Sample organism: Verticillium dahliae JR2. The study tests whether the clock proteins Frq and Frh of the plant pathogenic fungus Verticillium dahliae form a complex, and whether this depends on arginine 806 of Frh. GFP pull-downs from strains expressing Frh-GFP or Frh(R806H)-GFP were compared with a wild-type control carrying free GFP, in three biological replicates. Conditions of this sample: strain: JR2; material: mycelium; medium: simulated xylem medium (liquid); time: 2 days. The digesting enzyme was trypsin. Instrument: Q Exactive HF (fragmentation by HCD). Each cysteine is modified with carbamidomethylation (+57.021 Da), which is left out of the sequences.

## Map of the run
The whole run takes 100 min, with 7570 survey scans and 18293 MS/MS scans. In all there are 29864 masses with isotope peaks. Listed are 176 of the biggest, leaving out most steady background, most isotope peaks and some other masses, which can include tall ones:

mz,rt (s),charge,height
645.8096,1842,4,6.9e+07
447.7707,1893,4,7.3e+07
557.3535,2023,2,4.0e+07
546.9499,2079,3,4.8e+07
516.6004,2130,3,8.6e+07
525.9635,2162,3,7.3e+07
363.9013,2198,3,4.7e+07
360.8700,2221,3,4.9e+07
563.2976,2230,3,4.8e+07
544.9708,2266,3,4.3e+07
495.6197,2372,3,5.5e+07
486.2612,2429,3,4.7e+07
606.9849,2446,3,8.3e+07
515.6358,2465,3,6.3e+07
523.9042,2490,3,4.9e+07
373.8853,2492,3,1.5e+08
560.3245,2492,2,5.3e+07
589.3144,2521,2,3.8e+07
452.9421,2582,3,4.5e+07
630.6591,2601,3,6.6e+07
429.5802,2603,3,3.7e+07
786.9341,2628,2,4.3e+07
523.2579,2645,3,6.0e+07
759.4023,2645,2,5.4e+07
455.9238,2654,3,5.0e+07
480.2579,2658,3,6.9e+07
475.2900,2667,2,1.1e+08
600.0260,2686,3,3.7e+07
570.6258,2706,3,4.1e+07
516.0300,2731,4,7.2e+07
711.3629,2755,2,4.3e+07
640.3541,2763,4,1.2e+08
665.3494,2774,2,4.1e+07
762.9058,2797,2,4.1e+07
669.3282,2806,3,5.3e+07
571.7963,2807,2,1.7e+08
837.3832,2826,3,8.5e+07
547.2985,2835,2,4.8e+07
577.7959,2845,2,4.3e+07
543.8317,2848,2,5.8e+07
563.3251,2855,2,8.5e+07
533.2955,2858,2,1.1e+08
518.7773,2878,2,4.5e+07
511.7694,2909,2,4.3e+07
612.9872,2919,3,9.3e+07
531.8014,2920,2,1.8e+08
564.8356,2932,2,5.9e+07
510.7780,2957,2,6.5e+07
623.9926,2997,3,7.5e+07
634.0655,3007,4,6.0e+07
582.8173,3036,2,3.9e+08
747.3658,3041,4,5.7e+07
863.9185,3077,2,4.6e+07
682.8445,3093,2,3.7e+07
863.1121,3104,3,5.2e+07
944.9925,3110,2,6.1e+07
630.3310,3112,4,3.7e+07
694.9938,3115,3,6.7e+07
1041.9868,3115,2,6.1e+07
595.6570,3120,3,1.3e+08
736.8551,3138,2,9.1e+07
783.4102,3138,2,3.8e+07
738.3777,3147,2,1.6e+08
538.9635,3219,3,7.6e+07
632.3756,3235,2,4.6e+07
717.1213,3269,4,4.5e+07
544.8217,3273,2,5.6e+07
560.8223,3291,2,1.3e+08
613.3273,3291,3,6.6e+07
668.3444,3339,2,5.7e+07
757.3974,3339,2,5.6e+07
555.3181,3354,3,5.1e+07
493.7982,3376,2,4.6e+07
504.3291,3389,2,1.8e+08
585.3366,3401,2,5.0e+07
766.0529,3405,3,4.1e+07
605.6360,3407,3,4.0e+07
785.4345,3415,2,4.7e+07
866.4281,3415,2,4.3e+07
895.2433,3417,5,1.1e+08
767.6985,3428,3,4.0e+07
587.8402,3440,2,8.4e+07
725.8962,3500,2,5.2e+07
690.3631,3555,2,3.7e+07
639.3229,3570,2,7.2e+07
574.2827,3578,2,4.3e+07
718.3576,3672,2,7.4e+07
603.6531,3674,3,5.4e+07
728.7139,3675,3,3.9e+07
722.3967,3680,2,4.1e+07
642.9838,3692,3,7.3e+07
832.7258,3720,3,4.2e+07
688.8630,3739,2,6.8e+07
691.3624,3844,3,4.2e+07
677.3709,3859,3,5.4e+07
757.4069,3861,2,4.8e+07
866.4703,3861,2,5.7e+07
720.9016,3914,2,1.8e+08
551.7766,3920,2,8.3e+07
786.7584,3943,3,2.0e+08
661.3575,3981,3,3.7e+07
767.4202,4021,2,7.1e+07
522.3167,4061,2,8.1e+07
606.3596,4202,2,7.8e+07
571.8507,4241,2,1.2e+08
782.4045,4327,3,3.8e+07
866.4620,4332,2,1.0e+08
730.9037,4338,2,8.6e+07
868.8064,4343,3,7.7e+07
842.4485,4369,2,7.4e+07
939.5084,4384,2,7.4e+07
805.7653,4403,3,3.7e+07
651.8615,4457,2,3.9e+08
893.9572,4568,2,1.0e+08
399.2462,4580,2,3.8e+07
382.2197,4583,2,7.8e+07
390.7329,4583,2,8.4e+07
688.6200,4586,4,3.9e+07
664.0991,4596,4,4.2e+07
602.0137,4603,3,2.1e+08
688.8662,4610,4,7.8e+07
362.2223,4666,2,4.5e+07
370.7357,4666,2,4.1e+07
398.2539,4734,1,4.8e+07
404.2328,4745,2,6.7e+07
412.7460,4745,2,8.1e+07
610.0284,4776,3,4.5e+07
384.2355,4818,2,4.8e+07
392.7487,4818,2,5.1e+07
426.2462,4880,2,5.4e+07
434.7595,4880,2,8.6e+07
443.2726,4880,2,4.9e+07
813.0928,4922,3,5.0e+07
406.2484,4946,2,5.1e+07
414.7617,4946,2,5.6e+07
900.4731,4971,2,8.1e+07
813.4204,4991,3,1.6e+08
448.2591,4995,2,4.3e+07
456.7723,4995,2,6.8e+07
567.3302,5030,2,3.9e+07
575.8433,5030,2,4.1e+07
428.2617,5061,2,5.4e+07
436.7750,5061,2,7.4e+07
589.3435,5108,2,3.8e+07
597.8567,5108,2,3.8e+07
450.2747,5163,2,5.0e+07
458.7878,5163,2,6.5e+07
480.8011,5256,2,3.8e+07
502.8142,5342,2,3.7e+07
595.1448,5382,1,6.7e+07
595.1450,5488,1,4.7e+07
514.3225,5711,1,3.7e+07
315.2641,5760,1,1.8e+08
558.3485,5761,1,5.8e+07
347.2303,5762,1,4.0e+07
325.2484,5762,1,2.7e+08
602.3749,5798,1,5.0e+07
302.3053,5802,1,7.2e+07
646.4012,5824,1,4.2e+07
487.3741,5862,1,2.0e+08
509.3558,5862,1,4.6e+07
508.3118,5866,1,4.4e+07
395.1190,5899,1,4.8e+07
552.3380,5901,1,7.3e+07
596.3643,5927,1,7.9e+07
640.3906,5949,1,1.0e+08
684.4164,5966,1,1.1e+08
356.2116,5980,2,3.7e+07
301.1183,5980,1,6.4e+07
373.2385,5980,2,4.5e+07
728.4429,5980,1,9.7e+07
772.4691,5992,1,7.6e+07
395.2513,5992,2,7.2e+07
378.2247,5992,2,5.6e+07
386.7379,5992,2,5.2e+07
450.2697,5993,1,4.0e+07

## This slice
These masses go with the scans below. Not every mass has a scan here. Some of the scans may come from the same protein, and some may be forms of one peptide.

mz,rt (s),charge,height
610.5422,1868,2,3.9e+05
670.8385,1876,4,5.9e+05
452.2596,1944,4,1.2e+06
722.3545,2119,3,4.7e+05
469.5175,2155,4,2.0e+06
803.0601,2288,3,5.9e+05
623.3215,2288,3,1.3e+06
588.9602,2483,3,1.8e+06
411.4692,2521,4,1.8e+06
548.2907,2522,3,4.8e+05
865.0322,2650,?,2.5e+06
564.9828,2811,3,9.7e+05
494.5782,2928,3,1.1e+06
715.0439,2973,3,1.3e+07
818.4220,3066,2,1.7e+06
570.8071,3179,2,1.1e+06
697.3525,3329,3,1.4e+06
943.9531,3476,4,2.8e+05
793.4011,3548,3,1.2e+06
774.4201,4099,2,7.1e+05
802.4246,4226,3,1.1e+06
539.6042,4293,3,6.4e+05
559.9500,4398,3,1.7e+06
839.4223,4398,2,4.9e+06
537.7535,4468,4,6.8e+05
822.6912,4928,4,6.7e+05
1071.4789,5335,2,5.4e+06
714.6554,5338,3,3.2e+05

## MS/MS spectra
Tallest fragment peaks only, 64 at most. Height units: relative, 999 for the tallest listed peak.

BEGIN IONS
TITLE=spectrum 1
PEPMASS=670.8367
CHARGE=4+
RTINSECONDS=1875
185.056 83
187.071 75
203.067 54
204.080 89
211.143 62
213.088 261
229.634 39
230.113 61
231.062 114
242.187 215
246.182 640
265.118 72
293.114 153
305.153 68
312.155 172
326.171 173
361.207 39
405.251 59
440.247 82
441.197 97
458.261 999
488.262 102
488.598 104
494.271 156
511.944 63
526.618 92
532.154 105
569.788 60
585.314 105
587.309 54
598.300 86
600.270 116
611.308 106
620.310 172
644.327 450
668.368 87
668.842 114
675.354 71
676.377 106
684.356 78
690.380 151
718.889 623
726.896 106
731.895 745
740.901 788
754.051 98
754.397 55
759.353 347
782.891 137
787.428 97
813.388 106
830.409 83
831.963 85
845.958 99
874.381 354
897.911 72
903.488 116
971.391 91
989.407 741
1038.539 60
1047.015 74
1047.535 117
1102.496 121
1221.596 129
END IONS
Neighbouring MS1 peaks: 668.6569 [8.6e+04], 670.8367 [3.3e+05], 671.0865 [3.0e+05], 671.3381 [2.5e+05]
Ion assignments: 187.071 is int GE | 203.067 is int DD-CO | 211.143 is int PL | 213.088 is int PD | 229.634 is y(4)^2 | 231.062 is int DD | 242.187 is b(2) | 246.182 is y(2) | 265.118 is int YE-CO | 293.114 is int YE | 312.155 is int PDV | 326.171 is int PID | 361.207 is y(3) | 405.251 is b(3) | 440.247 is y(4)-H2O | 441.197 is int PIDD | 458.261 is y(4) | 494.271 is b(12)^3 | 526.618 is b(13)^3 | 585.314 is b(9)^2 | 587.309 is y(5) | 600.270 is y(11)^2 | 644.327 is y(6) | 690.380 is b(11)^2 | 731.895 is b(12)-H2O^2 | 740.901 is b(12)^2 | 759.353 is y(7) | 813.388 is y(21)^3 | 845.958 is b(14)^2 | 874.381 is y(8) | 903.488 is b(15)^2 | 971.391 is y(9)-H2O | 989.407 is y(9) | 1047.015 is b(18)^2 | 1102.496 is y(10)
Best candidate: LKYEVQHDRPLTPIDDDGEPDVK at M+1
Reliability: 99%
Next best: -
Protein: Sugar phosphate phosphatase (BJF96_g6513, A0AA44WFT4)

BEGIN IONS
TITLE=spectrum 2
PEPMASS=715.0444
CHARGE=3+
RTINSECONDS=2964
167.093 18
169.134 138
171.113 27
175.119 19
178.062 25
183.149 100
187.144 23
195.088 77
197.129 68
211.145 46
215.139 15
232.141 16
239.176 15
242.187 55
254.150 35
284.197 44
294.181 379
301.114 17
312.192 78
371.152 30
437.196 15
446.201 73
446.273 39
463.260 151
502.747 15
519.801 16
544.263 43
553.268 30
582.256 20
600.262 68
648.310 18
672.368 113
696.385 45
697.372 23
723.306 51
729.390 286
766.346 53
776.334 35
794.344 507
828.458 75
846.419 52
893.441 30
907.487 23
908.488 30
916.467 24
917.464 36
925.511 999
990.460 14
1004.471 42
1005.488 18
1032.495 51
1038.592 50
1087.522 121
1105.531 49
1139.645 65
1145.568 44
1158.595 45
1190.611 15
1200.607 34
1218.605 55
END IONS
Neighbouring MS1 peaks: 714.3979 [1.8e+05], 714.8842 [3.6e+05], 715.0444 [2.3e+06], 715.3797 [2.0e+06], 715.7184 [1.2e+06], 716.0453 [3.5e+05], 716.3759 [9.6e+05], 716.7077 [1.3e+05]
Ion assignments: 167.093 is a(2) | 169.134 is int PV-CO | 171.113 is int LG | 175.119 is y(1) | 183.149 is int PI-CO | 187.144 is int IT-CO | 195.088 is b(2) | 197.129 is int PV | 211.145 is int PI | 215.139 is int IT | 232.141 is y(2) | 254.150 is int PVG | 294.181 is int PIT-H2O | 312.192 is int PIT | 437.196 is b(10)-H2O^2 | 446.201 is b(10)^2 | 446.273 is y(4) | 463.260 is y(9)^2 | 502.747 is b(11)^2 | 519.801 is y(10)^2 | 544.263 is b(12)-H2O^2 | 553.268 is b(12)^2 | 672.368 is y(6) | 723.306 is b(8) | 729.390 is y(7) | 766.346 is a(9) | 776.334 is b(9)-H2O | 794.344 is b(9) | 828.458 is y(8) | 908.488 is y(9)-NH3 | 925.511 is y(9) | 1038.592 is y(10) | 1087.522 is b(12)-H2O | 1105.531 is b(12) | 1139.645 is y(11) | 1190.611 is a(13) | 1200.607 is b(13)-H2O | 1218.605 is b(13)
Best candidate: GHPASDTGAPITIPVGPETLGR
Reliability: 99%
Next best: -
Protein: ATP synthase subunit beta (BJF96_g6246, A0A2J8CRE1)

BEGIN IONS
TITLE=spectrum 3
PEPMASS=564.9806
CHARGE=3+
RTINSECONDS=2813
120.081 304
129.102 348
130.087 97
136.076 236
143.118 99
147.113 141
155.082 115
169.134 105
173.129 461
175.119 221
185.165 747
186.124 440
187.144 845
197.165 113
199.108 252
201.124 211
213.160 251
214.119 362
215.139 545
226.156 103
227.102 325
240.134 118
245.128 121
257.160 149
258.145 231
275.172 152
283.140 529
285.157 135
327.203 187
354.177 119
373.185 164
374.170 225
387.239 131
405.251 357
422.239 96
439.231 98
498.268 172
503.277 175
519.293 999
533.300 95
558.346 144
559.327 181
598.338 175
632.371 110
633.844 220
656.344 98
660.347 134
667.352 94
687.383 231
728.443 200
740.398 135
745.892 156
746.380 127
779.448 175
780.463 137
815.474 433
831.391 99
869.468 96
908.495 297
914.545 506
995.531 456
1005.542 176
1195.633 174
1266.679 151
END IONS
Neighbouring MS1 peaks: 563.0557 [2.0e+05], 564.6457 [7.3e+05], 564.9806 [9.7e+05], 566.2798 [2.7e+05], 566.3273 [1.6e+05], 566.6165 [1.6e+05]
Ion assignments: 120.081 is imm F | 129.102 is y(1)-H2O | 130.087 is y(1)-NH3 | 136.076 is imm Y | 147.113 is y(1) | 257.160 is y(2)-H2O | 258.145 is y(2)-NH3 | 275.172 is y(2) | 283.140 is int PGQ | 373.185 is int PFQ | 374.170 is int PEF | 387.239 is b(3)-H2O | 405.251 is b(3) | 422.239 is y(3) | 503.277 is y(8)^2 | 519.293 is y(4) | 559.327 is b(5) | 632.371 is y(5) | 687.383 is b(6) | 779.448 is y(6) | 908.495 is y(7) | 1005.542 is y(8)
Best candidate: KYIPGQPEFIPFQK at M+1
Reliability: 99%
Next best: -
Protein: serine--tRNA ligase (BJF96_g4712, A0A2J8DV40)

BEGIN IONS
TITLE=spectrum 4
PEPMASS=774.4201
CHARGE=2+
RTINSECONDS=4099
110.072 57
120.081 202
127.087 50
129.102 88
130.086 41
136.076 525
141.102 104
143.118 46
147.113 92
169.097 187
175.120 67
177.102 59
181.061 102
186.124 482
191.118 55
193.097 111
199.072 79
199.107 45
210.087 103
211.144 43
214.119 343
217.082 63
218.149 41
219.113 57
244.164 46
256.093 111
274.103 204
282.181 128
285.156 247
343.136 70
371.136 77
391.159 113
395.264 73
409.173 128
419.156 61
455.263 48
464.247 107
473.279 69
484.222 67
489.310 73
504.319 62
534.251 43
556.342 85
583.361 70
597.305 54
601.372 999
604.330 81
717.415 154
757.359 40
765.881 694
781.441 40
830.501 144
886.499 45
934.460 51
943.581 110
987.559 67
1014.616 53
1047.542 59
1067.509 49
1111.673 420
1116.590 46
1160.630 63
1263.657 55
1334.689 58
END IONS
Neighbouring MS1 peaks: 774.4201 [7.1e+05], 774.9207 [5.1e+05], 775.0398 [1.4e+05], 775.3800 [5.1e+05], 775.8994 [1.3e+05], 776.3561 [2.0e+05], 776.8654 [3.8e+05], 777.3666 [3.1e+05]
Ion assignments: 129.102 is y(1)-H2O | 130.086 is y(1)-NH3 | 136.076 is imm Y | 147.113 is y(1) | 199.072 is b(2)-H2O | 217.082 is b(2) | 218.149 is y(2) | 256.093 is b(3)-H2O | 274.103 is b(3) | 282.181 is int PAL | 395.264 is int PALL | 419.156 is b(4)-H2O | 556.342 is y(11)^2 | 604.330 is y(6) | 717.415 is y(7) | 830.501 is y(8) | 943.581 is y(9) | 1014.616 is y(10) | 1111.673 is y(11)
Best candidate: ESGYPALLIDSALAK
Reliability: 99%
Next best: -
Protein: Uncharacterized protein (BJF96_g1833, A0A2J8CD73)

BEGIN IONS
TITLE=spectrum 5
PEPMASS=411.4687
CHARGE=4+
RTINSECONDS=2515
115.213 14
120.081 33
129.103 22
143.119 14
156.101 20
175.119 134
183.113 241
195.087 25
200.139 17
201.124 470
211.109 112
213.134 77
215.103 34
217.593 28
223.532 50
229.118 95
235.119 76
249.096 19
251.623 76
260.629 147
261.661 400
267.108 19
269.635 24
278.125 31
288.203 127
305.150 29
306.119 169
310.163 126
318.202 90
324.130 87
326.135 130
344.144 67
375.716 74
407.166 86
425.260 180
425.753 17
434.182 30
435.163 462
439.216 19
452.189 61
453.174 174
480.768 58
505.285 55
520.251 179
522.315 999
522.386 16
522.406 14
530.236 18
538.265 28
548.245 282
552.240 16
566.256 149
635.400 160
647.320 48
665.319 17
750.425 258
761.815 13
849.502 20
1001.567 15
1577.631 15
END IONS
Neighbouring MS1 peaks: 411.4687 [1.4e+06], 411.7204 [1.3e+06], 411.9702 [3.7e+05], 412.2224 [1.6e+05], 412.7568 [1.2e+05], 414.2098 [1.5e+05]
Ion assignments: 175.119 is y(1) | 195.087 is int GH | 201.124 is int VE-CO | 211.109 is int VE-H2O | 213.134 is y(3)^2 | 215.103 is int VD | 229.118 is int VE | 235.119 is int PH | 249.096 is int HE-H2O | 261.661 is y(4)^2 | 267.108 is int HE | 288.203 is y(2) | 306.119 is b(3)-H2O | 318.202 is y(5)^2 | 324.130 is b(3) | 326.135 is int EVD-H2O | 344.144 is int EVD | 375.716 is y(6)^2 | 425.260 is y(3) | 435.163 is b(4)-H2O | 453.174 is b(4) | 480.768 is y(8)-H2O^2 | 522.315 is y(4) | 538.265 is a(5) | 548.245 is b(5)-H2O | 566.256 is b(5) | 635.400 is y(5) | 647.320 is b(6)-H2O | 665.319 is b(6) | 750.425 is y(6) | 849.502 is y(7)
Best candidate: EGHEIVEVDLPHLR
Reliability: 98%
Next best: -
Protein: amidase (BJF96_g861, A0A2J8DQN2)

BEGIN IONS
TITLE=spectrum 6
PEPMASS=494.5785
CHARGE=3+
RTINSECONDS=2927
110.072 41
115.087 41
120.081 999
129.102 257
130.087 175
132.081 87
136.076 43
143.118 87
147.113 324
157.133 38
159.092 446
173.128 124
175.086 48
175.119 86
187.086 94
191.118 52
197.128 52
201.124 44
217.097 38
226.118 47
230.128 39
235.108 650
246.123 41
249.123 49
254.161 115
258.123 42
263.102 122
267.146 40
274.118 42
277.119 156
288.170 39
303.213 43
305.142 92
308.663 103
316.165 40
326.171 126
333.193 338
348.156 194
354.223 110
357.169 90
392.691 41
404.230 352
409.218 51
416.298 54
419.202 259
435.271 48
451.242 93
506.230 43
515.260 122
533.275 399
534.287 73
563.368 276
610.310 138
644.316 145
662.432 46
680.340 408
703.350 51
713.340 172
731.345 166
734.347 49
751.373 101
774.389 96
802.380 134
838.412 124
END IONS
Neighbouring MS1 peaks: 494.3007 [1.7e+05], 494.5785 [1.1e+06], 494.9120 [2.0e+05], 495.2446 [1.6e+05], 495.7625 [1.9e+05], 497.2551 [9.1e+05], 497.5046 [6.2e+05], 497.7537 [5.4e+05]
Ion assignments: 120.081 is imm F | 129.102 is y(1)-H2O | 130.087 is y(1)-NH3 | 147.113 is y(1) | 159.092 is imm W | 226.118 is int PQ | 230.128 is int AW-CO | 235.108 is a(2) | 249.123 is int FE-CO | 254.161 is int RP | 258.123 is int AW | 263.102 is b(2) | 277.119 is int FE | 316.165 is y(2)-NH3 | 333.193 is y(2) | 348.156 is int AFE | 357.169 is b(6)-H2O^2 | 392.691 is b(7)-H2O^2 | 404.230 is y(3) | 419.202 is b(3) | 515.260 is y(4)-H2O | 533.275 is y(4) | 610.310 is y(10)^2 | 644.316 is b(5) | 680.340 is y(5) | 703.350 is a(6) | 713.340 is b(6)-H2O | 731.345 is b(6) | 734.347 is y(6)-NH3 | 751.373 is y(6) | 774.389 is a(7) | 802.380 is b(7) | 838.412 is y(7)
Best candidate: DFRPQSAFEAWK
Reliability: 99%
Next best: -
Protein: amidase (BJF96_g861, A0A2J8DQN2)

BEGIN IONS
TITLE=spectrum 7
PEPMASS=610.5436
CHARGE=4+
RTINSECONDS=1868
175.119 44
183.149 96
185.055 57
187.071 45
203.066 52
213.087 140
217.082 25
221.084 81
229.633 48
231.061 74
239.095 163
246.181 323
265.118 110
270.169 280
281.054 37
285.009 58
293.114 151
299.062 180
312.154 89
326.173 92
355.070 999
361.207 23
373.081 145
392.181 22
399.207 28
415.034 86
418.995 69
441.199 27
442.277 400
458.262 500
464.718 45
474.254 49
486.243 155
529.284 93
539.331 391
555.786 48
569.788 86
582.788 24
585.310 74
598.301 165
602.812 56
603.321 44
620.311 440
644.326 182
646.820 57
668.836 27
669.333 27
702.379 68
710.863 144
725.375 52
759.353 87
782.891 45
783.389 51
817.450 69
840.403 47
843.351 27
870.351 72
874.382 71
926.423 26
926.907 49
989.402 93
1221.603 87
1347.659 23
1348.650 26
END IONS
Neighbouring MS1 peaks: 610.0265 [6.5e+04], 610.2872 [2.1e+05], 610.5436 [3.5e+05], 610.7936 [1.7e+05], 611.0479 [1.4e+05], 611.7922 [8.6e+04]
Ion assignments: 229.633 is y(4)^2 | 246.181 is y(2) | 265.118 is a(2) | 293.114 is b(2) | 312.154 is int PDV | 326.173 is int PID | 361.207 is y(3) | 392.181 is b(3) | 441.199 is int PIDD | 458.262 is y(4) | 464.718 is b(7)^2 | 569.788 is b(9)^2 | 620.311 is b(10)^2 | 644.326 is y(6) | 668.836 is b(11)^2 | 669.333 is b(11)^2 13C | 725.375 is b(12)^2 | 759.353 is y(7) | 782.891 is b(13)^2 | 783.389 is b(13)^2 13C | 840.403 is b(14)^2 | 874.382 is y(8) | 926.423 is b(16)^2 | 989.402 is y(9) | 1221.603 is b(10)-H2O
Best candidate: YEVQHDRPLTPIDDDGEPDVK at M+1
Reliability: 99%
Next best: -
Protein: Sugar phosphate phosphatase (BJF96_g6513, A0AA44WFT4)

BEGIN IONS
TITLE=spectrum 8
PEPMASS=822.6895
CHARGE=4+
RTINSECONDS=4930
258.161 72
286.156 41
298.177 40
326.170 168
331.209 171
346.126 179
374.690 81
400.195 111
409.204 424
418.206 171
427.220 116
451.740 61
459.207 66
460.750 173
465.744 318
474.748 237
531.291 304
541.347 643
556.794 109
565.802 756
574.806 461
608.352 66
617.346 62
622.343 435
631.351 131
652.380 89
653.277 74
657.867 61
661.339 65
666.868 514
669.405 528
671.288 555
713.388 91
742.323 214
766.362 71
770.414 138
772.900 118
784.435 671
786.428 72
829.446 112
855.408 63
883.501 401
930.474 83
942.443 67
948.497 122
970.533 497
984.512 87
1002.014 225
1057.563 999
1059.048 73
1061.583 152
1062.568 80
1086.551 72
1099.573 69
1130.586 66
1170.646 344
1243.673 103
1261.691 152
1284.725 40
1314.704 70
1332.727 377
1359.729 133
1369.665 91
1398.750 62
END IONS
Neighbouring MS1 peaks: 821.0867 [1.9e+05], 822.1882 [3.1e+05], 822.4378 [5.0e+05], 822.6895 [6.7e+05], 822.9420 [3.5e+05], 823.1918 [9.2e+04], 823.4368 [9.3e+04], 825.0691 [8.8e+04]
Ion assignments: 326.170 is int PDL | 331.209 is y(3) | 346.126 is int TED | 374.690 is b(7)^2 | 409.204 is b(8)-H2O^2 | 418.206 is b(8)^2 | 427.220 is int PDLT | 459.207 is int DLTE | 465.744 is b(9)-H2O^2 | 474.748 is b(9)^2 | 531.291 is b(10)^2 | 541.347 is y(5) | 565.802 is b(11)-H2O^2 | 574.806 is b(11)^2 | 622.343 is b(12)-H2O^2 | 631.351 is b(12)^2 | 652.380 is y(6)-NH3 | 657.867 is b(13)-H2O^2 | 661.339 is b(6) | 666.868 is b(13)^2 | 669.405 is y(6) | 671.288 is int PDLTED | 772.900 is b(15)^2 | 784.435 is y(7) | 829.446 is b(16)^2 | 883.501 is y(8) | 930.474 is b(9)-H2O | 948.497 is b(9) | 970.533 is y(9) | 1002.014 is b(19)^2 | 1057.563 is y(10) | 1061.583 is b(10) | 1130.586 is b(11)-H2O | 1170.646 is y(11) | 1243.673 is b(12)-H2O | 1261.691 is b(12) | 1314.704 is b(13)-H2O | 1332.727 is b(13) | 1398.750 is y(13)
Best candidate: HTATHLSSIISLAPDLTEDLLSSVDQPLGVR at M+2
Reliability: 99%
Next best: -
Protein: F-actin-capping protein subunit beta (BJF96_g4697, A0A366NH43)

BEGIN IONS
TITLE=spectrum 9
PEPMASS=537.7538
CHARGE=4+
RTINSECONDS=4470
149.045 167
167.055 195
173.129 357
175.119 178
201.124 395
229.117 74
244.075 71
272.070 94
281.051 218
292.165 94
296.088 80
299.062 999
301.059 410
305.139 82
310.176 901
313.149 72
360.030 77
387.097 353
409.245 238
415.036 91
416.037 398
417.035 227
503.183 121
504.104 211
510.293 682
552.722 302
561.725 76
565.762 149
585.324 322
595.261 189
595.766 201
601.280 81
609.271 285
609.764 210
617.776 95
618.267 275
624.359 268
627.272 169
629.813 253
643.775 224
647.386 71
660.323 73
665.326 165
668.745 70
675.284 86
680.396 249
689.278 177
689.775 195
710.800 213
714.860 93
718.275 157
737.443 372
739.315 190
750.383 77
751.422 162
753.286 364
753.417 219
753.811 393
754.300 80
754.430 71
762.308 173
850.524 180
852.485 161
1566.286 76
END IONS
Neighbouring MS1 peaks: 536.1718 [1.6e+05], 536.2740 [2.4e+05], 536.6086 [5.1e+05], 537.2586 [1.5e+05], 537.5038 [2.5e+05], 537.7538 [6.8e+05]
Ion assignments: none
Best candidate: no confident match

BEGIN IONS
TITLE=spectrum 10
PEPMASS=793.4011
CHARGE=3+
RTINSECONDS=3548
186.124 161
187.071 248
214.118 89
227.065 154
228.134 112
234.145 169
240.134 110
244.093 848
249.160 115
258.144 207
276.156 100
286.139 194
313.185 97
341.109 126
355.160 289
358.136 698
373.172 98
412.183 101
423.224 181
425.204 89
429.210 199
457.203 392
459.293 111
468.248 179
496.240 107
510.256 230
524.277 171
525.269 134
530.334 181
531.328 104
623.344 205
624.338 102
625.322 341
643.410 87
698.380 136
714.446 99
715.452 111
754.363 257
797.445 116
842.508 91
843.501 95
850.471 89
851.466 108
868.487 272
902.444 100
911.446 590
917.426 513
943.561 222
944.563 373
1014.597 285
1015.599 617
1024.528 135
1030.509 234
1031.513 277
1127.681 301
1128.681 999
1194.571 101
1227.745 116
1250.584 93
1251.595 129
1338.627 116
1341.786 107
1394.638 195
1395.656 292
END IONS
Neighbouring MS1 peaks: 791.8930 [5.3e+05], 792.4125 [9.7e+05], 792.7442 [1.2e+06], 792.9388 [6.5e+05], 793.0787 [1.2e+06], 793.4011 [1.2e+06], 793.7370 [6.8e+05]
Ion assignments: 187.071 is b(2) | 234.145 is y(2) | 258.144 is a(3) | 286.139 is b(3) | 355.160 is b(4)-H2O | 373.172 is b(4) | 468.248 is b(5)-H2O | 510.256 is y(4) | 623.344 is y(5) | 902.444 is y(17)-H2O^2 | 911.446 is y(17)^2 | 1024.528 is y(9)
Best candidate: DAVSIAPPTEASSQSNTVLFESK
Reliability: 90%
Next best: -
Protein: BSD domain-containing protein (BJF96_g2911, A0A2J8DRT7)

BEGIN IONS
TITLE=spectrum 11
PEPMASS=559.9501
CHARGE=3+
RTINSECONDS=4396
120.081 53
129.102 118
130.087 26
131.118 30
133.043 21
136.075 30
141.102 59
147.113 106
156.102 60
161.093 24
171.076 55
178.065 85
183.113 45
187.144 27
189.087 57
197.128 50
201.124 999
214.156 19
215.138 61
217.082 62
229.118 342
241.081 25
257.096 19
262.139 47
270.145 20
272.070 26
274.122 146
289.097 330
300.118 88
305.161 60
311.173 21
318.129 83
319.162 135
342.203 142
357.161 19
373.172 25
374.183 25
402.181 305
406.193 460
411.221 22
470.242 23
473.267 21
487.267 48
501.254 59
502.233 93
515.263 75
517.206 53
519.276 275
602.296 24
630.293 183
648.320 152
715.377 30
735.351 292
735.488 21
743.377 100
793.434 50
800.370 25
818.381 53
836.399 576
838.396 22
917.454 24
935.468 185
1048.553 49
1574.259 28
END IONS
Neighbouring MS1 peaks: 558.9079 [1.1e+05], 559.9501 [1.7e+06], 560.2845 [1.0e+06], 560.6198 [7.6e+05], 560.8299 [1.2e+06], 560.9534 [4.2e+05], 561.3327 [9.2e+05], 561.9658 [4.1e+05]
Ion assignments: 129.102 is y(1)-H2O | 130.087 is y(1)-NH3 | 133.043 is imm C(cam) | 147.113 is y(1) | 161.093 is int TS-CO | 171.076 is int TS-H2O | 189.087 is int TS | 201.124 is a(2) | 217.082 is int SE | 229.118 is b(2) | 262.139 is y(2) | 274.122 is int IC | 289.097 is int CQ | 300.118 is int TSE-H2O | 318.129 is int TSE | 319.162 is y(3) | 342.203 is b(3) | 373.172 is int ISGD | 402.181 is int ICQ | 406.193 is y(4) | 502.233 is b(4) | 515.263 is int IICQ | 519.276 is y(5) | 602.296 is a(5) | 630.293 is b(5) | 648.320 is y(6) | 715.377 is a(6) | 735.351 is y(7) | 743.377 is b(6) | 818.381 is y(8)-H2O | 836.399 is y(8) | 917.454 is y(9)-H2O | 935.468 is y(9) | 1048.553 is y(10)
Best candidate: DIICQIVTSEISGDK
Reliability: 99%
Next best: -
Protein: Large ribosomal subunit protein uL18 C-terminal eukaryotes domain-containing protein (BJF96_g1515, A0AA45AQQ0)

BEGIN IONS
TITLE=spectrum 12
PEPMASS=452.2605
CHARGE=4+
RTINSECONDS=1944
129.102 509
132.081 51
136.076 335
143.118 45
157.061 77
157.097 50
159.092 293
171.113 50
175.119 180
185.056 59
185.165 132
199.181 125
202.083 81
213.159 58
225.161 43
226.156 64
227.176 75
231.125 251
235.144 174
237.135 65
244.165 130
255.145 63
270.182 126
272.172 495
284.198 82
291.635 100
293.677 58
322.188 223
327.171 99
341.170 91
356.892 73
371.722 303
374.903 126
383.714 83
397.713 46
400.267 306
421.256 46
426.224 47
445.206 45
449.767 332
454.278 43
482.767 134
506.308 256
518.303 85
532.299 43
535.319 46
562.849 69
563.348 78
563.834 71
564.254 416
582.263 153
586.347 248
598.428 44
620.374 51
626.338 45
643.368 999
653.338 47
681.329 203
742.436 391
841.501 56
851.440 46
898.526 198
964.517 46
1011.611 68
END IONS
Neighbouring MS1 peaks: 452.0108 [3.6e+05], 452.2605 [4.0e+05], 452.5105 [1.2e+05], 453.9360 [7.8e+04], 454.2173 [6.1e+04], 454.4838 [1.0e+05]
Ion assignments: 129.102 is int GV-CO | 143.118 is int LG-CO | 157.097 is int GV | 159.092 is imm W | 171.113 is int LG | 175.119 is y(1) | 185.056 is b(2)-NH3 | 185.165 is int VI-CO | 199.181 is int IL-CO | 202.083 is b(2) | 213.159 is int VI | 226.156 is int KP | 227.176 is int IL | 237.135 is int HV | 255.145 is y(2)-NH3 | 270.182 is int LGV | 272.172 is y(2) | 284.198 is int ILG | 291.635 is b(5)^2 | 293.677 is y(4)^2 | 322.188 is y(5)^2 | 341.170 is b(6)^2 | 371.722 is y(6)^2 | 397.713 is b(7)^2 | 400.267 is y(3) | 421.256 is y(7)^2 | 445.206 is b(4) | 449.767 is y(8)^2 | 454.278 is y(12)^3 | 482.767 is b(9)^2 | 506.308 is y(9)^2 | 532.299 is b(10)^2 | 535.319 is y(14)^3 | 562.849 is y(10)^2 | 563.348 is y(10)^2 13C | 564.254 is b(5)-H2O | 582.263 is b(5) | 586.347 is y(4) | 626.338 is y(5)-NH3 | 643.368 is y(5) | 653.338 is a(6) | 681.329 is b(6) | 742.436 is y(6) | 841.501 is y(7) | 898.526 is y(8) | 964.517 is b(9) | 1011.611 is y(9)
Best candidate: SNDKHVILGVVGWKPR at M+1
Reliability: 99%
Next best: -
Protein: Eukaryotic translation initiation factor 3 subunit D (VDGE_03213, A0A444RJ88)

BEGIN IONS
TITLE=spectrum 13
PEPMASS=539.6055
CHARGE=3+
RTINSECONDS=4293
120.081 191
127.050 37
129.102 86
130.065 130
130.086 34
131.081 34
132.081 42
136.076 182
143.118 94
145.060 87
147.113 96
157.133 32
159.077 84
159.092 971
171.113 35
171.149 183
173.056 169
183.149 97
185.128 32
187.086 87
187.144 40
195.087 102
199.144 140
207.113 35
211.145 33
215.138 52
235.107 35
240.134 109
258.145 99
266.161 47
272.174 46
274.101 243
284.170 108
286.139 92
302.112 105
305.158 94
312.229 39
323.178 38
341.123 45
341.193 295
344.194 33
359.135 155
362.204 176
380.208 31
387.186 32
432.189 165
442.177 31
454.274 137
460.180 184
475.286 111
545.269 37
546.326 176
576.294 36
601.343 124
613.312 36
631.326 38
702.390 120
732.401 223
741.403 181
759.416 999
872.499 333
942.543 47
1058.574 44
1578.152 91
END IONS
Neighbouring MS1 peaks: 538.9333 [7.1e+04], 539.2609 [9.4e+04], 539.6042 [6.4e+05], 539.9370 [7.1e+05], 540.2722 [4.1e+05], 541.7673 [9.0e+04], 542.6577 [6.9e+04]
Ion assignments: 120.081 is imm F | 129.102 is y(1)-H2O | 130.086 is y(1)-NH3 | 131.081 is int TG-CO | 143.118 is int GL-CO | 145.060 is a(2) | 147.113 is y(1) | 159.077 is int TG | 159.092 is imm W | 171.113 is int GL | 173.056 is b(2) | 187.144 is int LT-CO | 195.087 is int GH | 215.138 is int LT | 258.145 is a(3) | 266.161 is y(2)-H2O | 274.101 is int TGD | 284.170 is y(2) | 286.139 is b(3) | 302.112 is int DW | 341.193 is y(3) | 344.194 is int TFI-H2O | 359.135 is int GDW | 362.204 is int TFI | 380.208 is y(7)^2 | 387.186 is b(4) | 454.274 is y(4) | 460.180 is int TGDW | 601.343 is y(5) | 702.390 is y(6) | 741.403 is y(7)-H2O | 759.416 is y(7) | 872.499 is y(8) | 1058.574 is y(9)
Best candidate: DGLTGDWIGTFIGHK
Reliability: 99%
Next best: -
Protein: Serine-threonine kinase receptor-associated protein (BJF96_g3674, A0A2J8EKS3)

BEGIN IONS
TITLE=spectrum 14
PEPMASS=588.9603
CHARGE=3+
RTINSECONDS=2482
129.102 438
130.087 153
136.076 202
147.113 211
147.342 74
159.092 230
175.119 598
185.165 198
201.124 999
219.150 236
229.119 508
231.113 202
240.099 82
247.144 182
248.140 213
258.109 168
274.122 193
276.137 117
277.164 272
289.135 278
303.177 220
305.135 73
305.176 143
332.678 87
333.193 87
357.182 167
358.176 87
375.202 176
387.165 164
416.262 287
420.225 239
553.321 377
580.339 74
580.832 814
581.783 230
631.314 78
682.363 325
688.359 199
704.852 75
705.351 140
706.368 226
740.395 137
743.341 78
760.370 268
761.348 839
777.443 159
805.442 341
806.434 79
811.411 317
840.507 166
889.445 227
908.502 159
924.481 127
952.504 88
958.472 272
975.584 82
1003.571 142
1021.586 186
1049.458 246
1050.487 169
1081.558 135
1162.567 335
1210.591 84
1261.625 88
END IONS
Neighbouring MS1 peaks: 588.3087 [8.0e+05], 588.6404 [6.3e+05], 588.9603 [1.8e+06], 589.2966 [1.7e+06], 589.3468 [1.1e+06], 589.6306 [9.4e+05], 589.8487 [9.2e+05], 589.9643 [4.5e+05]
Ion assignments: 129.102 is y(1)-H2O | 130.087 is y(1)-NH3 | 147.113 is y(1) | 159.092 is imm W | 201.124 is a(2) | 229.119 is b(2) | 333.193 is y(2) | 357.182 is b(3) | 375.202 is int QFV | 420.225 is y(3) | 581.783 is y(9)^2 | 631.314 is y(10)^2 | 704.852 is y(11)^2 | 743.341 is y(6)-H2O | 760.370 is y(12)-NH3^2 | 761.348 is y(6) | 889.445 is y(7) | 1162.567 is y(9) | 1261.625 is y(10)
Best candidate: VEQFVLCKPEDSWK
Reliability: 99%
Next best: -
Protein: serine--tRNA ligase (BJF96_g4712, A0A2J8DV40)

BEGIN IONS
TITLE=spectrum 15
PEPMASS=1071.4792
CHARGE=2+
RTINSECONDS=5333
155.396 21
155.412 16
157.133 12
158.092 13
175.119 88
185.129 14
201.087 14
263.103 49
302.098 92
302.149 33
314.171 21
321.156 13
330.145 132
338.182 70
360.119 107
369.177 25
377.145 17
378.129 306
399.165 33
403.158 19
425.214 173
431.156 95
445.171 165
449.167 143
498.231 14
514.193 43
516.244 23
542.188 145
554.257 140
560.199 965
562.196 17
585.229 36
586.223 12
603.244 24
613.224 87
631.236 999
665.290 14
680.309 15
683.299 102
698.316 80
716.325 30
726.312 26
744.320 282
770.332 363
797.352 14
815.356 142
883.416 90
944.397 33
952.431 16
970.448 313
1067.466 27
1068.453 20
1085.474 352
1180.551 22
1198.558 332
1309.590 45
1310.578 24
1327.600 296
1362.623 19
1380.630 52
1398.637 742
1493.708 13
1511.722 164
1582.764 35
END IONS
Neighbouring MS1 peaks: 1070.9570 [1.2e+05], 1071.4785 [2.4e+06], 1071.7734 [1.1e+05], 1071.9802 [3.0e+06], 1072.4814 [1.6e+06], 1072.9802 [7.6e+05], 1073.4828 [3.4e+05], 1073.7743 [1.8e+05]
Ion assignments: 157.133 is int AI-CO | 158.092 is y(1)-NH3 | 175.119 is y(1) | 185.129 is int AI | 201.087 is int AE | 263.103 is int FD | 302.098 is int DDA | 302.149 is a(3) | 314.171 is int IAE | 321.156 is y(2)-NH3 | 330.145 is b(3) | 338.182 is y(2) | 378.129 is int FDD | 425.214 is y(3) | 445.171 is b(4) | 449.167 is int AFDD | 542.188 is b(5)-H2O | 554.257 is y(4) | 560.199 is b(5) | 603.244 is a(6) | 613.224 is b(6)-H2O | 631.236 is b(6) | 665.290 is y(5)-H2O | 683.299 is y(5) | 716.325 is a(7) | 726.312 is b(7)-H2O | 744.320 is b(7) | 770.332 is y(6) | 797.352 is b(8)-H2O | 815.356 is b(8) | 883.416 is y(7) | 944.397 is b(9) | 952.431 is y(8)-H2O | 970.448 is y(8) | 1067.466 is y(9)-H2O | 1068.453 is y(9)-NH3 | 1085.474 is y(9) | 1180.551 is y(10)-H2O | 1198.558 is y(10) | 1309.590 is y(11)-H2O | 1310.578 is y(11)-NH3 | 1327.600 is y(11) | 1380.630 is y(12)-H2O | 1398.637 is y(12) | 1493.708 is y(13)-H2O | 1511.722 is y(13) | 1582.764 is y(14)
Best candidate: [-17.0265]-QAFDDAIAELDSLSEESYR
Reliability: 99%
Next best: -
Protein: 14-3-3 domain-containing protein (BJF96_g7438, A0A2J8BWQ1)

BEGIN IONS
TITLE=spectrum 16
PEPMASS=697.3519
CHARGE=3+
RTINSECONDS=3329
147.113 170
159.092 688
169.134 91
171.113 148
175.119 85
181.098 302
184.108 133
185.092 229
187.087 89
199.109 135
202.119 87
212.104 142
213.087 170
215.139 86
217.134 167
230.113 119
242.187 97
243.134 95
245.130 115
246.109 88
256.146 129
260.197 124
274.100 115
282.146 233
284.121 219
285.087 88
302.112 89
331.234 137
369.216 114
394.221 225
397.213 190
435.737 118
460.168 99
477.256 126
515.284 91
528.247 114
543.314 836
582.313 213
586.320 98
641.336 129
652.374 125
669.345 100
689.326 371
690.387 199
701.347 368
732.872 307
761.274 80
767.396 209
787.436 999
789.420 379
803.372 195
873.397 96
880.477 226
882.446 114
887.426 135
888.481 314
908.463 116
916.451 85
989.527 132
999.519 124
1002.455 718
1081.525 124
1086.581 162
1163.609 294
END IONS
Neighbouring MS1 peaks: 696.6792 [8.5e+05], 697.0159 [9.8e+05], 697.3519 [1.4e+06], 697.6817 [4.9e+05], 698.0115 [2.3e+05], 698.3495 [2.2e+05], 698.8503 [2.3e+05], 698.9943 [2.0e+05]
Ion assignments: 147.113 is y(1) | 159.092 is imm W | 171.113 is int PT-CO | 181.098 is int PT-H2O | 185.092 is int DP-CO | 199.109 is int PT | 213.087 is int DP | 215.139 is int LT | 217.134 is int PF-CO | 242.187 is b(2) | 245.130 is int PF | 260.197 is y(2) | 302.112 is int DW | 331.234 is y(3) | 394.221 is y(7)^2 | 435.737 is y(8)-H2O^2 | 515.284 is b(5) | 528.247 is int PFPDA | 543.314 is y(5) | 586.320 is b(6) | 690.387 is y(6) | 701.347 is b(7) | 787.436 is y(7) | 873.397 is y(16)^2 | 887.426 is b(8) | 888.481 is y(8) | 989.527 is y(9) | 1002.455 is b(9) | 1086.581 is y(10)
Best candidate: KLTGDADWDPTTPFPDAIK at M+2
Reliability: 99%
Next best: -
Protein: Sugar phosphate phosphatase (BJF96_g6513, A0AA44WFT4)

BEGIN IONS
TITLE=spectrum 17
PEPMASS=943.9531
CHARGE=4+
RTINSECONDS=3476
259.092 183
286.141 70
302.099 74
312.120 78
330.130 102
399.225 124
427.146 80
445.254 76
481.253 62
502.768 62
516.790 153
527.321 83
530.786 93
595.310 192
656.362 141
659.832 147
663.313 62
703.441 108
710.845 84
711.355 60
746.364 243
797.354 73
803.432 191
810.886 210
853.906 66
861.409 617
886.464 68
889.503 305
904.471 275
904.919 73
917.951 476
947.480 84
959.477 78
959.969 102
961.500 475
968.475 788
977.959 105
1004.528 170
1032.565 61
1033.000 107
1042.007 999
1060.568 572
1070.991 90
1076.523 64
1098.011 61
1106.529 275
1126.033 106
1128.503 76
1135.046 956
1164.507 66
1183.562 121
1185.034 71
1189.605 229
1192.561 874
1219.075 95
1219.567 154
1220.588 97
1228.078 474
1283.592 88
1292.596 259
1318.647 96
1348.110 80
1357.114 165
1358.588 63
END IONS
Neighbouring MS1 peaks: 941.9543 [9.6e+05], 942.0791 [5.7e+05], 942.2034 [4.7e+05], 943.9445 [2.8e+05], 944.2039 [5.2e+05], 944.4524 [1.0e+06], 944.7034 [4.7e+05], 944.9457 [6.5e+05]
Ion assignments: 259.092 is int EE | 286.141 is int GLD | 302.099 is int DGE | 312.120 is int EEA-H2O | 330.130 is int EEA | 399.225 is b(4) | 445.254 is y(7)^2 | 481.253 is b(9)^2 | 502.768 is y(8)^2 | 527.321 is b(5) | 530.786 is b(10)^2 | 595.310 is b(11)^2 | 656.362 is b(6) | 659.832 is b(12)^2 | 703.441 is y(5) | 710.845 is y(12)^2 | 746.364 is y(13)^2 | 803.432 is b(7) | 810.886 is y(14)^2 | 861.409 is y(15)^2 | 886.464 is b(8)-H2O | 889.503 is y(7) | 904.471 is b(8) | 917.951 is y(16)^2 | 959.477 is y(17)-H2O^2 | 959.969 is y(17)-NH3^2 | 961.500 is b(9) | 968.475 is y(17)^2 | 1004.528 is y(8) | 1033.000 is y(18)-H2O^2 | 1042.007 is y(18)^2 | 1060.568 is b(10) | 1098.011 is y(19)-NH3^2 | 1106.529 is y(19)^2 | 1126.033 is y(20)-H2O^2 | 1135.046 is y(20)^2 | 1189.605 is b(11) | 1192.561 is y(21)^2 | 1219.075 is y(22)-H2O^2 | 1219.567 is y(22)-NH3^2 | 1228.078 is y(22)^2 | 1283.592 is y(23)-H2O^2 | 1292.596 is y(23)^2 | 1318.647 is b(12) | 1348.110 is y(24)-H2O^2 | 1357.114 is y(24)^2
Best candidate: LGLDKEFTGVEEADGEFTLTEAAETDDGERRPFK
Reliability: 99%
Next best: -
Protein: Large ribosomal subunit protein uL18 C-terminal eukaryotes domain-containing protein (BJF96_g1515, A0AA45AQQ0)

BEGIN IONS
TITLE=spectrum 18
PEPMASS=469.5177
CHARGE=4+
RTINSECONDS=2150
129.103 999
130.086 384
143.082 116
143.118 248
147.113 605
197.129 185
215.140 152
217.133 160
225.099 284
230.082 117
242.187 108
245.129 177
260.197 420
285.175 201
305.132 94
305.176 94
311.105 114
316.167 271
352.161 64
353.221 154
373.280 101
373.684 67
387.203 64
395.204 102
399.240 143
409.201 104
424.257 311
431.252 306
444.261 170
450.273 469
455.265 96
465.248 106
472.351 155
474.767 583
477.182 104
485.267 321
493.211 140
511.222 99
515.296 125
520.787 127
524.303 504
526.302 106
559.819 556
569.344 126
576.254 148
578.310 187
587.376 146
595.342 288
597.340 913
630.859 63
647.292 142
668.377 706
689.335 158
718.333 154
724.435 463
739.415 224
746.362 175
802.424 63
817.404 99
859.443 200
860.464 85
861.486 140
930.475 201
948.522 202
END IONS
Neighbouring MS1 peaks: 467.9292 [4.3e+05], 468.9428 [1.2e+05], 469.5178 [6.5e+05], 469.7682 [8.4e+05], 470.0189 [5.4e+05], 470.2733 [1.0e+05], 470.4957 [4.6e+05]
Ion assignments: 129.103 is y(1)-H2O | 130.086 is y(1)-NH3 | 143.082 is int AA | 147.113 is y(1) | 215.140 is a(2) | 217.133 is int PF-CO | 225.099 is int SH | 242.187 is y(2)-H2O | 245.129 is int PF | 260.197 is y(2) | 316.167 is int PFA | 352.161 is int HDV | 353.221 is b(3)-H2O | 373.280 is y(3) | 387.203 is int PFAA | 395.204 is int AVSH | 431.252 is y(7)^2 | 444.261 is int KPFA | 450.273 is b(4)-H2O | 455.265 is b(9)-H2O^2 | 465.248 is int HDVL | 472.351 is y(4) | 474.767 is y(8)^2 | 477.182 is int SHHD | 515.296 is y(9)-H2O^2 | 524.303 is y(9)^2 | 559.819 is y(10)^2 | 587.376 is y(5) | 595.342 is y(11)^2 | 597.340 is b(5)-H2O | 630.859 is y(12)^2 | 668.377 is b(6)-H2O | 724.435 is y(6) | 739.415 is b(7)-H2O | 861.486 is y(7) | 948.522 is y(8)
Best candidate: ELKPFAAAVSHHDVLLK
Reliability: 99%
Next best: -
Protein: serine--tRNA ligase (BJF96_g4712, A0A2J8DV40)

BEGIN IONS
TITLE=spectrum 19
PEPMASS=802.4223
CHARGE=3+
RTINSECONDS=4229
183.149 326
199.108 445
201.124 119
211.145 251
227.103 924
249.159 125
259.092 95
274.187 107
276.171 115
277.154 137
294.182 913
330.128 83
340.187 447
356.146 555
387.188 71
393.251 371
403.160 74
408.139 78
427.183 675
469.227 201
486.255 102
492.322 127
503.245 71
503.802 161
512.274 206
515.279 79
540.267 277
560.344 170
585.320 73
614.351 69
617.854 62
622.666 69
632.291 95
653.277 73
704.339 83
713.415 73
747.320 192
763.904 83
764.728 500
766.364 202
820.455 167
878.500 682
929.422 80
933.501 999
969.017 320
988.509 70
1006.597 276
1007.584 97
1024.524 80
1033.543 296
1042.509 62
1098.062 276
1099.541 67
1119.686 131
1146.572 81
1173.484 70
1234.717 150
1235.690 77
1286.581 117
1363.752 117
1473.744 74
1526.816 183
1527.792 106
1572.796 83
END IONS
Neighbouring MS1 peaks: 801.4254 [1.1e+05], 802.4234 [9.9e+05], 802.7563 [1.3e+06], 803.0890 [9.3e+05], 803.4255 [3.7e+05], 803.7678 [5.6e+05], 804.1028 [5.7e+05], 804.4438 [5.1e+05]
Ion assignments: 183.149 is a(2) | 199.108 is int PE-CO | 211.145 is b(2) | 227.103 is int PE | 259.092 is int EE | 276.171 is y(2)-H2O | 277.154 is y(2)-NH3 | 294.182 is y(2) | 330.128 is int EEA | 340.187 is b(3) | 356.146 is int PEE | 387.188 is int GSEL | 393.251 is y(3) | 408.139 is int YED | 427.183 is int PEEA | 469.227 is b(4) | 486.255 is int EDLK | 492.322 is y(4) | 503.802 is y(9)^2 | 512.274 is a(5) | 540.267 is b(5) | 560.344 is y(10)^2 | 617.854 is y(11)^2 | 632.291 is int PELYE | 653.277 is int PEEAPE | 747.320 is int PELYED | 763.904 is y(13)^2 | 764.728 is y(20)^3 | 766.364 is b(7) | 820.455 is y(14)^2 | 878.500 is y(8) | 933.501 is y(16)^2 | 969.017 is y(17)^2 | 1006.597 is y(9) | 1033.543 is y(18)^2 | 1042.509 is b(9) | 1098.062 is y(19)^2 | 1119.686 is y(10) | 1234.717 is y(11) | 1286.581 is b(11) | 1363.752 is y(12) | 1526.816 is y(13)
Best candidate: LPEEAPELYEDLKGSELVVFK
Reliability: 99%
Next best: -
Protein: Sugar phosphate phosphatase (BJF96_g6513, A0AA44WFT4)

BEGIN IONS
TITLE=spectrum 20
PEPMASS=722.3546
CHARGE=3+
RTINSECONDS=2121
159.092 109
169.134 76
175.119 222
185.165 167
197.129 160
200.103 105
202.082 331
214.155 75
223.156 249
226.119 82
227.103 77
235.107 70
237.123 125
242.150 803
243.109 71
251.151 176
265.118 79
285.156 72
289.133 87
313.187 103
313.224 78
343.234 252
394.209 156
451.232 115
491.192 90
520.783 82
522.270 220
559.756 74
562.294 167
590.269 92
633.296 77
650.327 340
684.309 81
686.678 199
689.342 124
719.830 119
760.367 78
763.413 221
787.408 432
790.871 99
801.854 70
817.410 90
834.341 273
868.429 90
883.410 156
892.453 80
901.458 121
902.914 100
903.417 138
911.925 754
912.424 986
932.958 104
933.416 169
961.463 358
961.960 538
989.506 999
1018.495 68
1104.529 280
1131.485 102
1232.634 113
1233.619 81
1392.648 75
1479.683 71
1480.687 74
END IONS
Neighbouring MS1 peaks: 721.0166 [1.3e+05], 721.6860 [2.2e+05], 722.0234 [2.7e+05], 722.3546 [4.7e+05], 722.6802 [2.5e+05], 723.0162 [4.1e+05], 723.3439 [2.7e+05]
Ion assignments: 202.082 is b(2) | 289.133 is y(2)-H2O | 684.309 is y(12)^2 | 719.830 is y(13)^2 | 868.429 is y(16)^2 | 932.958 is y(17)^2 | 1131.485 is y(10)
Best candidate: SNVEALLAHVSGQEAHSQCK
Reliability: 90%
Next best: -
Protein: Uncharacterized protein (BJF96_g1833, A0A2J8CD73)

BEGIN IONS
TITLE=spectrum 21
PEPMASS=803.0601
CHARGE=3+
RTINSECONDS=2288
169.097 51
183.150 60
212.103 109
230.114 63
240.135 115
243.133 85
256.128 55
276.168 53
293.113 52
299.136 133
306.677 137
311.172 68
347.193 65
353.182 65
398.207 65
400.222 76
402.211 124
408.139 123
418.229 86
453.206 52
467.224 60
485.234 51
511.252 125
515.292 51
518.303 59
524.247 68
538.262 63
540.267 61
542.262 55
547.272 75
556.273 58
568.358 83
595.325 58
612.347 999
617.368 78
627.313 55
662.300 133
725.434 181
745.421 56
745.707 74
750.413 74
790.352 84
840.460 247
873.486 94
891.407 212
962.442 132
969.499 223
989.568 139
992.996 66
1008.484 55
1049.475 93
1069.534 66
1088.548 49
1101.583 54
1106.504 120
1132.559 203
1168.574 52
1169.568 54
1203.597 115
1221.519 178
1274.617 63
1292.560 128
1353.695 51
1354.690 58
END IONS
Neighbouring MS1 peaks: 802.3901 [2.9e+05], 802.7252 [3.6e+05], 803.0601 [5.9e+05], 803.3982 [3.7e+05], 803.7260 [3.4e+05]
Ion assignments: 276.168 is b(2) | 347.193 is y(3) | 400.222 is y(4)-H2O | 418.229 is y(4) | 518.303 is b(4) | 547.272 is y(5) | 617.368 is b(5) | 662.300 is y(6) | 745.421 is b(6) | 790.352 is y(7) | 873.486 is b(7) | 891.407 is y(8) | 962.442 is y(9) | 1049.475 is y(10) | 1106.504 is y(11) | 1221.519 is y(12) | 1292.560 is y(13)
Best candidate: FKELVQQLEAN[+0.9840]GSATQDEAAEK
Reliability: 99%
Next best: -
Protein: Sugar phosphate phosphatase (BJF96_g6513, A0AA44WFT4)

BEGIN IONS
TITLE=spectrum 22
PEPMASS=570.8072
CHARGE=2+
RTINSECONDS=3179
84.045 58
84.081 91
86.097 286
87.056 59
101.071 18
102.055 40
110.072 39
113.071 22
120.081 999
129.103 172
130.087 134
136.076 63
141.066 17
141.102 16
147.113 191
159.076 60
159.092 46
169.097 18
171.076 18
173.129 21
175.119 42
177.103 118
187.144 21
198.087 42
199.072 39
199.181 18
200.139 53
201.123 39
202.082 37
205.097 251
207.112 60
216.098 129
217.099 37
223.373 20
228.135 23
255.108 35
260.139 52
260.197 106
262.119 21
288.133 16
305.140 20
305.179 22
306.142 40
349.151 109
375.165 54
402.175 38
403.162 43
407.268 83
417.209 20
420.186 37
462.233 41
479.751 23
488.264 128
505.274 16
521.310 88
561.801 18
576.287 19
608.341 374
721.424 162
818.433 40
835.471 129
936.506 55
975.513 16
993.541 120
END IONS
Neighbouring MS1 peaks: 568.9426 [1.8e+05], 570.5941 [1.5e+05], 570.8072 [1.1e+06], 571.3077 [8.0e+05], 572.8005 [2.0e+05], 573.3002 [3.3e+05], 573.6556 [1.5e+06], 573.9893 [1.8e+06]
Ion assignments: 84.081 is imm K-NH3 | 86.097 is imm L/I | 87.056 is imm N | 120.081 is imm F | 129.103 is y(1)-H2O | 130.087 is y(1)-NH3 | 141.066 is int GT-H2O | 147.113 is y(1) | 159.076 is int GT | 173.129 is int IS-CO | 177.103 is a(2) | 198.087 is int TN-H2O | 200.139 is int NI-CO | 201.123 is int IS | 202.082 is int SN | 205.097 is b(2) | 216.098 is int TN | 228.135 is int NI | 260.197 is y(2) | 262.119 is int NF | 288.133 is b(3)-H2O | 306.142 is b(3) | 349.151 is int SNF | 402.175 is b(4)-H2O | 403.162 is b(4)-NH3 | 407.268 is y(3) | 420.186 is b(4) | 462.233 is int ISNF | 488.264 is y(9)-H2O^2 | 521.310 is y(4) | 561.801 is parent-H2O^2 | 608.341 is y(5) | 721.424 is y(6) | 818.433 is y(7)-NH3 | 835.471 is y(7) | 936.506 is y(8) | 975.513 is y(9)-H2O | 993.541 is y(9)
Best candidate: FGTNISNFLK
Reliability: 99%
Next best: -
Protein: BSD domain-containing protein (BJF96_g2911, A0A2J8DRT7)

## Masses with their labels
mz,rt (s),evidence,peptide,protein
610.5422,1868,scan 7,YEVQHDRPLTPIDDDGEPDVK at M+1,Sugar phosphate phosphatase (A0AA44WFT4)
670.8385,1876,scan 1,LKYEVQHDRPLTPIDDDGEPDVK at M+1,Sugar phosphate phosphatase (A0AA44WFT4)
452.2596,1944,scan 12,SNDKHVILGVVGWKPR at M+1,Eukaryotic translation initiation factor 3 subunit D (A0A444RJ88)
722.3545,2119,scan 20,SNVEALLAHVSGQEAHSQCK,Uncharacterized protein (A0A2J8CD73)
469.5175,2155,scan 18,ELKPFAAAVSHHDVLLK,serine--tRNA ligase (A0A2J8DV40)
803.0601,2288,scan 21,FKELVQQLEAN[+0.9840]GSATQDEAAEK,Sugar phosphate phosphatase (A0AA44WFT4)
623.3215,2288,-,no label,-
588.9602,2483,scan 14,VEQFVLCKPEDSWK,serine--tRNA ligase (A0A2J8DV40)
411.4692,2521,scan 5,EGHEIVEVDLPHLR,amidase (A0A2J8DQN2)
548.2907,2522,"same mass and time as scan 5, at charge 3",EGHEIVEVDLPHLR,amidase (A0A2J8DQN2)
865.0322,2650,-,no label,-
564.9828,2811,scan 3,KYIPGQPEFIPFQK at M+1,serine--tRNA ligase (A0A2J8DV40)
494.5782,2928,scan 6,DFRPQSAFEAWK,amidase (A0A2J8DQN2)
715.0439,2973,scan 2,GHPASDTGAPITIPVGPETLGR,ATP synthase subunit beta (A0A2J8CRE1)
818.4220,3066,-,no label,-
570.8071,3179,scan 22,FGTNISNFLK,BSD domain-containing protein (A0A2J8DRT7)
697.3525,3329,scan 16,KLTGDADWDPTTPFPDAIK at M+2,Sugar phosphate phosphatase (A0AA44WFT4)
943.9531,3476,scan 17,LGLDKEFTGVEEADGEFTLTEAAETDDGERRPFK,Large ribosomal subunit protein uL18 C-terminal eukaryotes domain-containing protein (A0AA45AQQ0)
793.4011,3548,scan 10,DAVSIAPPTEASSQSNTVLFESK,BSD domain-containing protein (A0A2J8DRT7)
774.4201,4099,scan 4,ESGYPALLIDSALAK,Uncharacterized protein (A0A2J8CD73)
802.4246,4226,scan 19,LPEEAPELYEDLKGSELVVFK,Sugar phosphate phosphatase (A0AA44WFT4)
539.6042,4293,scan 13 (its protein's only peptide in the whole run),DGLTGDWIGTFIGHK,Serine-threonine kinase receptor-associated protein (A0A2J8EKS3) (rests on one peptide)
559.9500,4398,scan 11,DIICQIVTSEISGDK,Large ribosomal subunit protein uL18 C-terminal eukaryotes domain-containing protein (A0AA45AQQ0)
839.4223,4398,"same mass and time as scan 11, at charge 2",DIICQIVTSEISGDK,Large ribosomal subunit protein uL18 C-terminal eukaryotes domain-containing protein (A0AA45AQQ0)
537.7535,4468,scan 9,no label,-
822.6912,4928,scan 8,HTATHLSSIISLAPDLTEDLLSSVDQPLGVR at M+2,F-actin-capping protein subunit beta (A0A366NH43)
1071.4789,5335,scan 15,[-17.0265]-QAFDDAIAELDSLSEESYR,14-3-3 domain-containing protein (A0A2J8BWQ1)
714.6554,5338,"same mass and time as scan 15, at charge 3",[-17.0265]-QAFDDAIAELDSLSEESYR,14-3-3 domain-containing protein (A0A2J8BWQ1)

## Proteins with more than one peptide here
- Scans 1, 7, 16, 19 and 21: 5 peptides of Sugar phosphate phosphatase (BJF96_g6513, A0AA44WFT4). These scans cover residues 59-81, 149-170, 361-381 and 388-406 of its 468 residues.
- Scans 3, 14 and 18: 3 peptides of serine--tRNA ligase (BJF96_g4712, A0A2J8DV40). These scans cover residues 137-153, 297-310 and 433-446 of its 446 residues.
- Scans 4 and 20: 2 peptides of Uncharacterized protein (BJF96_g1833, A0A2J8CD73). These scans cover residues 195-209 and 235-254 of its 438 residues.
- Scans 5 and 6: 2 peptides of amidase (BJF96_g861, A0A2J8DQN2). These scans cover residues 328-341 and 409-420 of its 560 residues.
- Scans 10 and 22: 2 peptides of BSD domain-containing protein (BJF96_g2911, A0A2J8DRT7). These scans cover residues 176-208 of its 421 residues.
- Scans 11 and 17: 2 peptides of Large ribosomal subunit protein uL18 C-terminal eukaryotes domain-containing protein (BJF96_g1515, A0AA45AQQ0). These scans cover residues 59-73 and 113-146 of its 299 residues.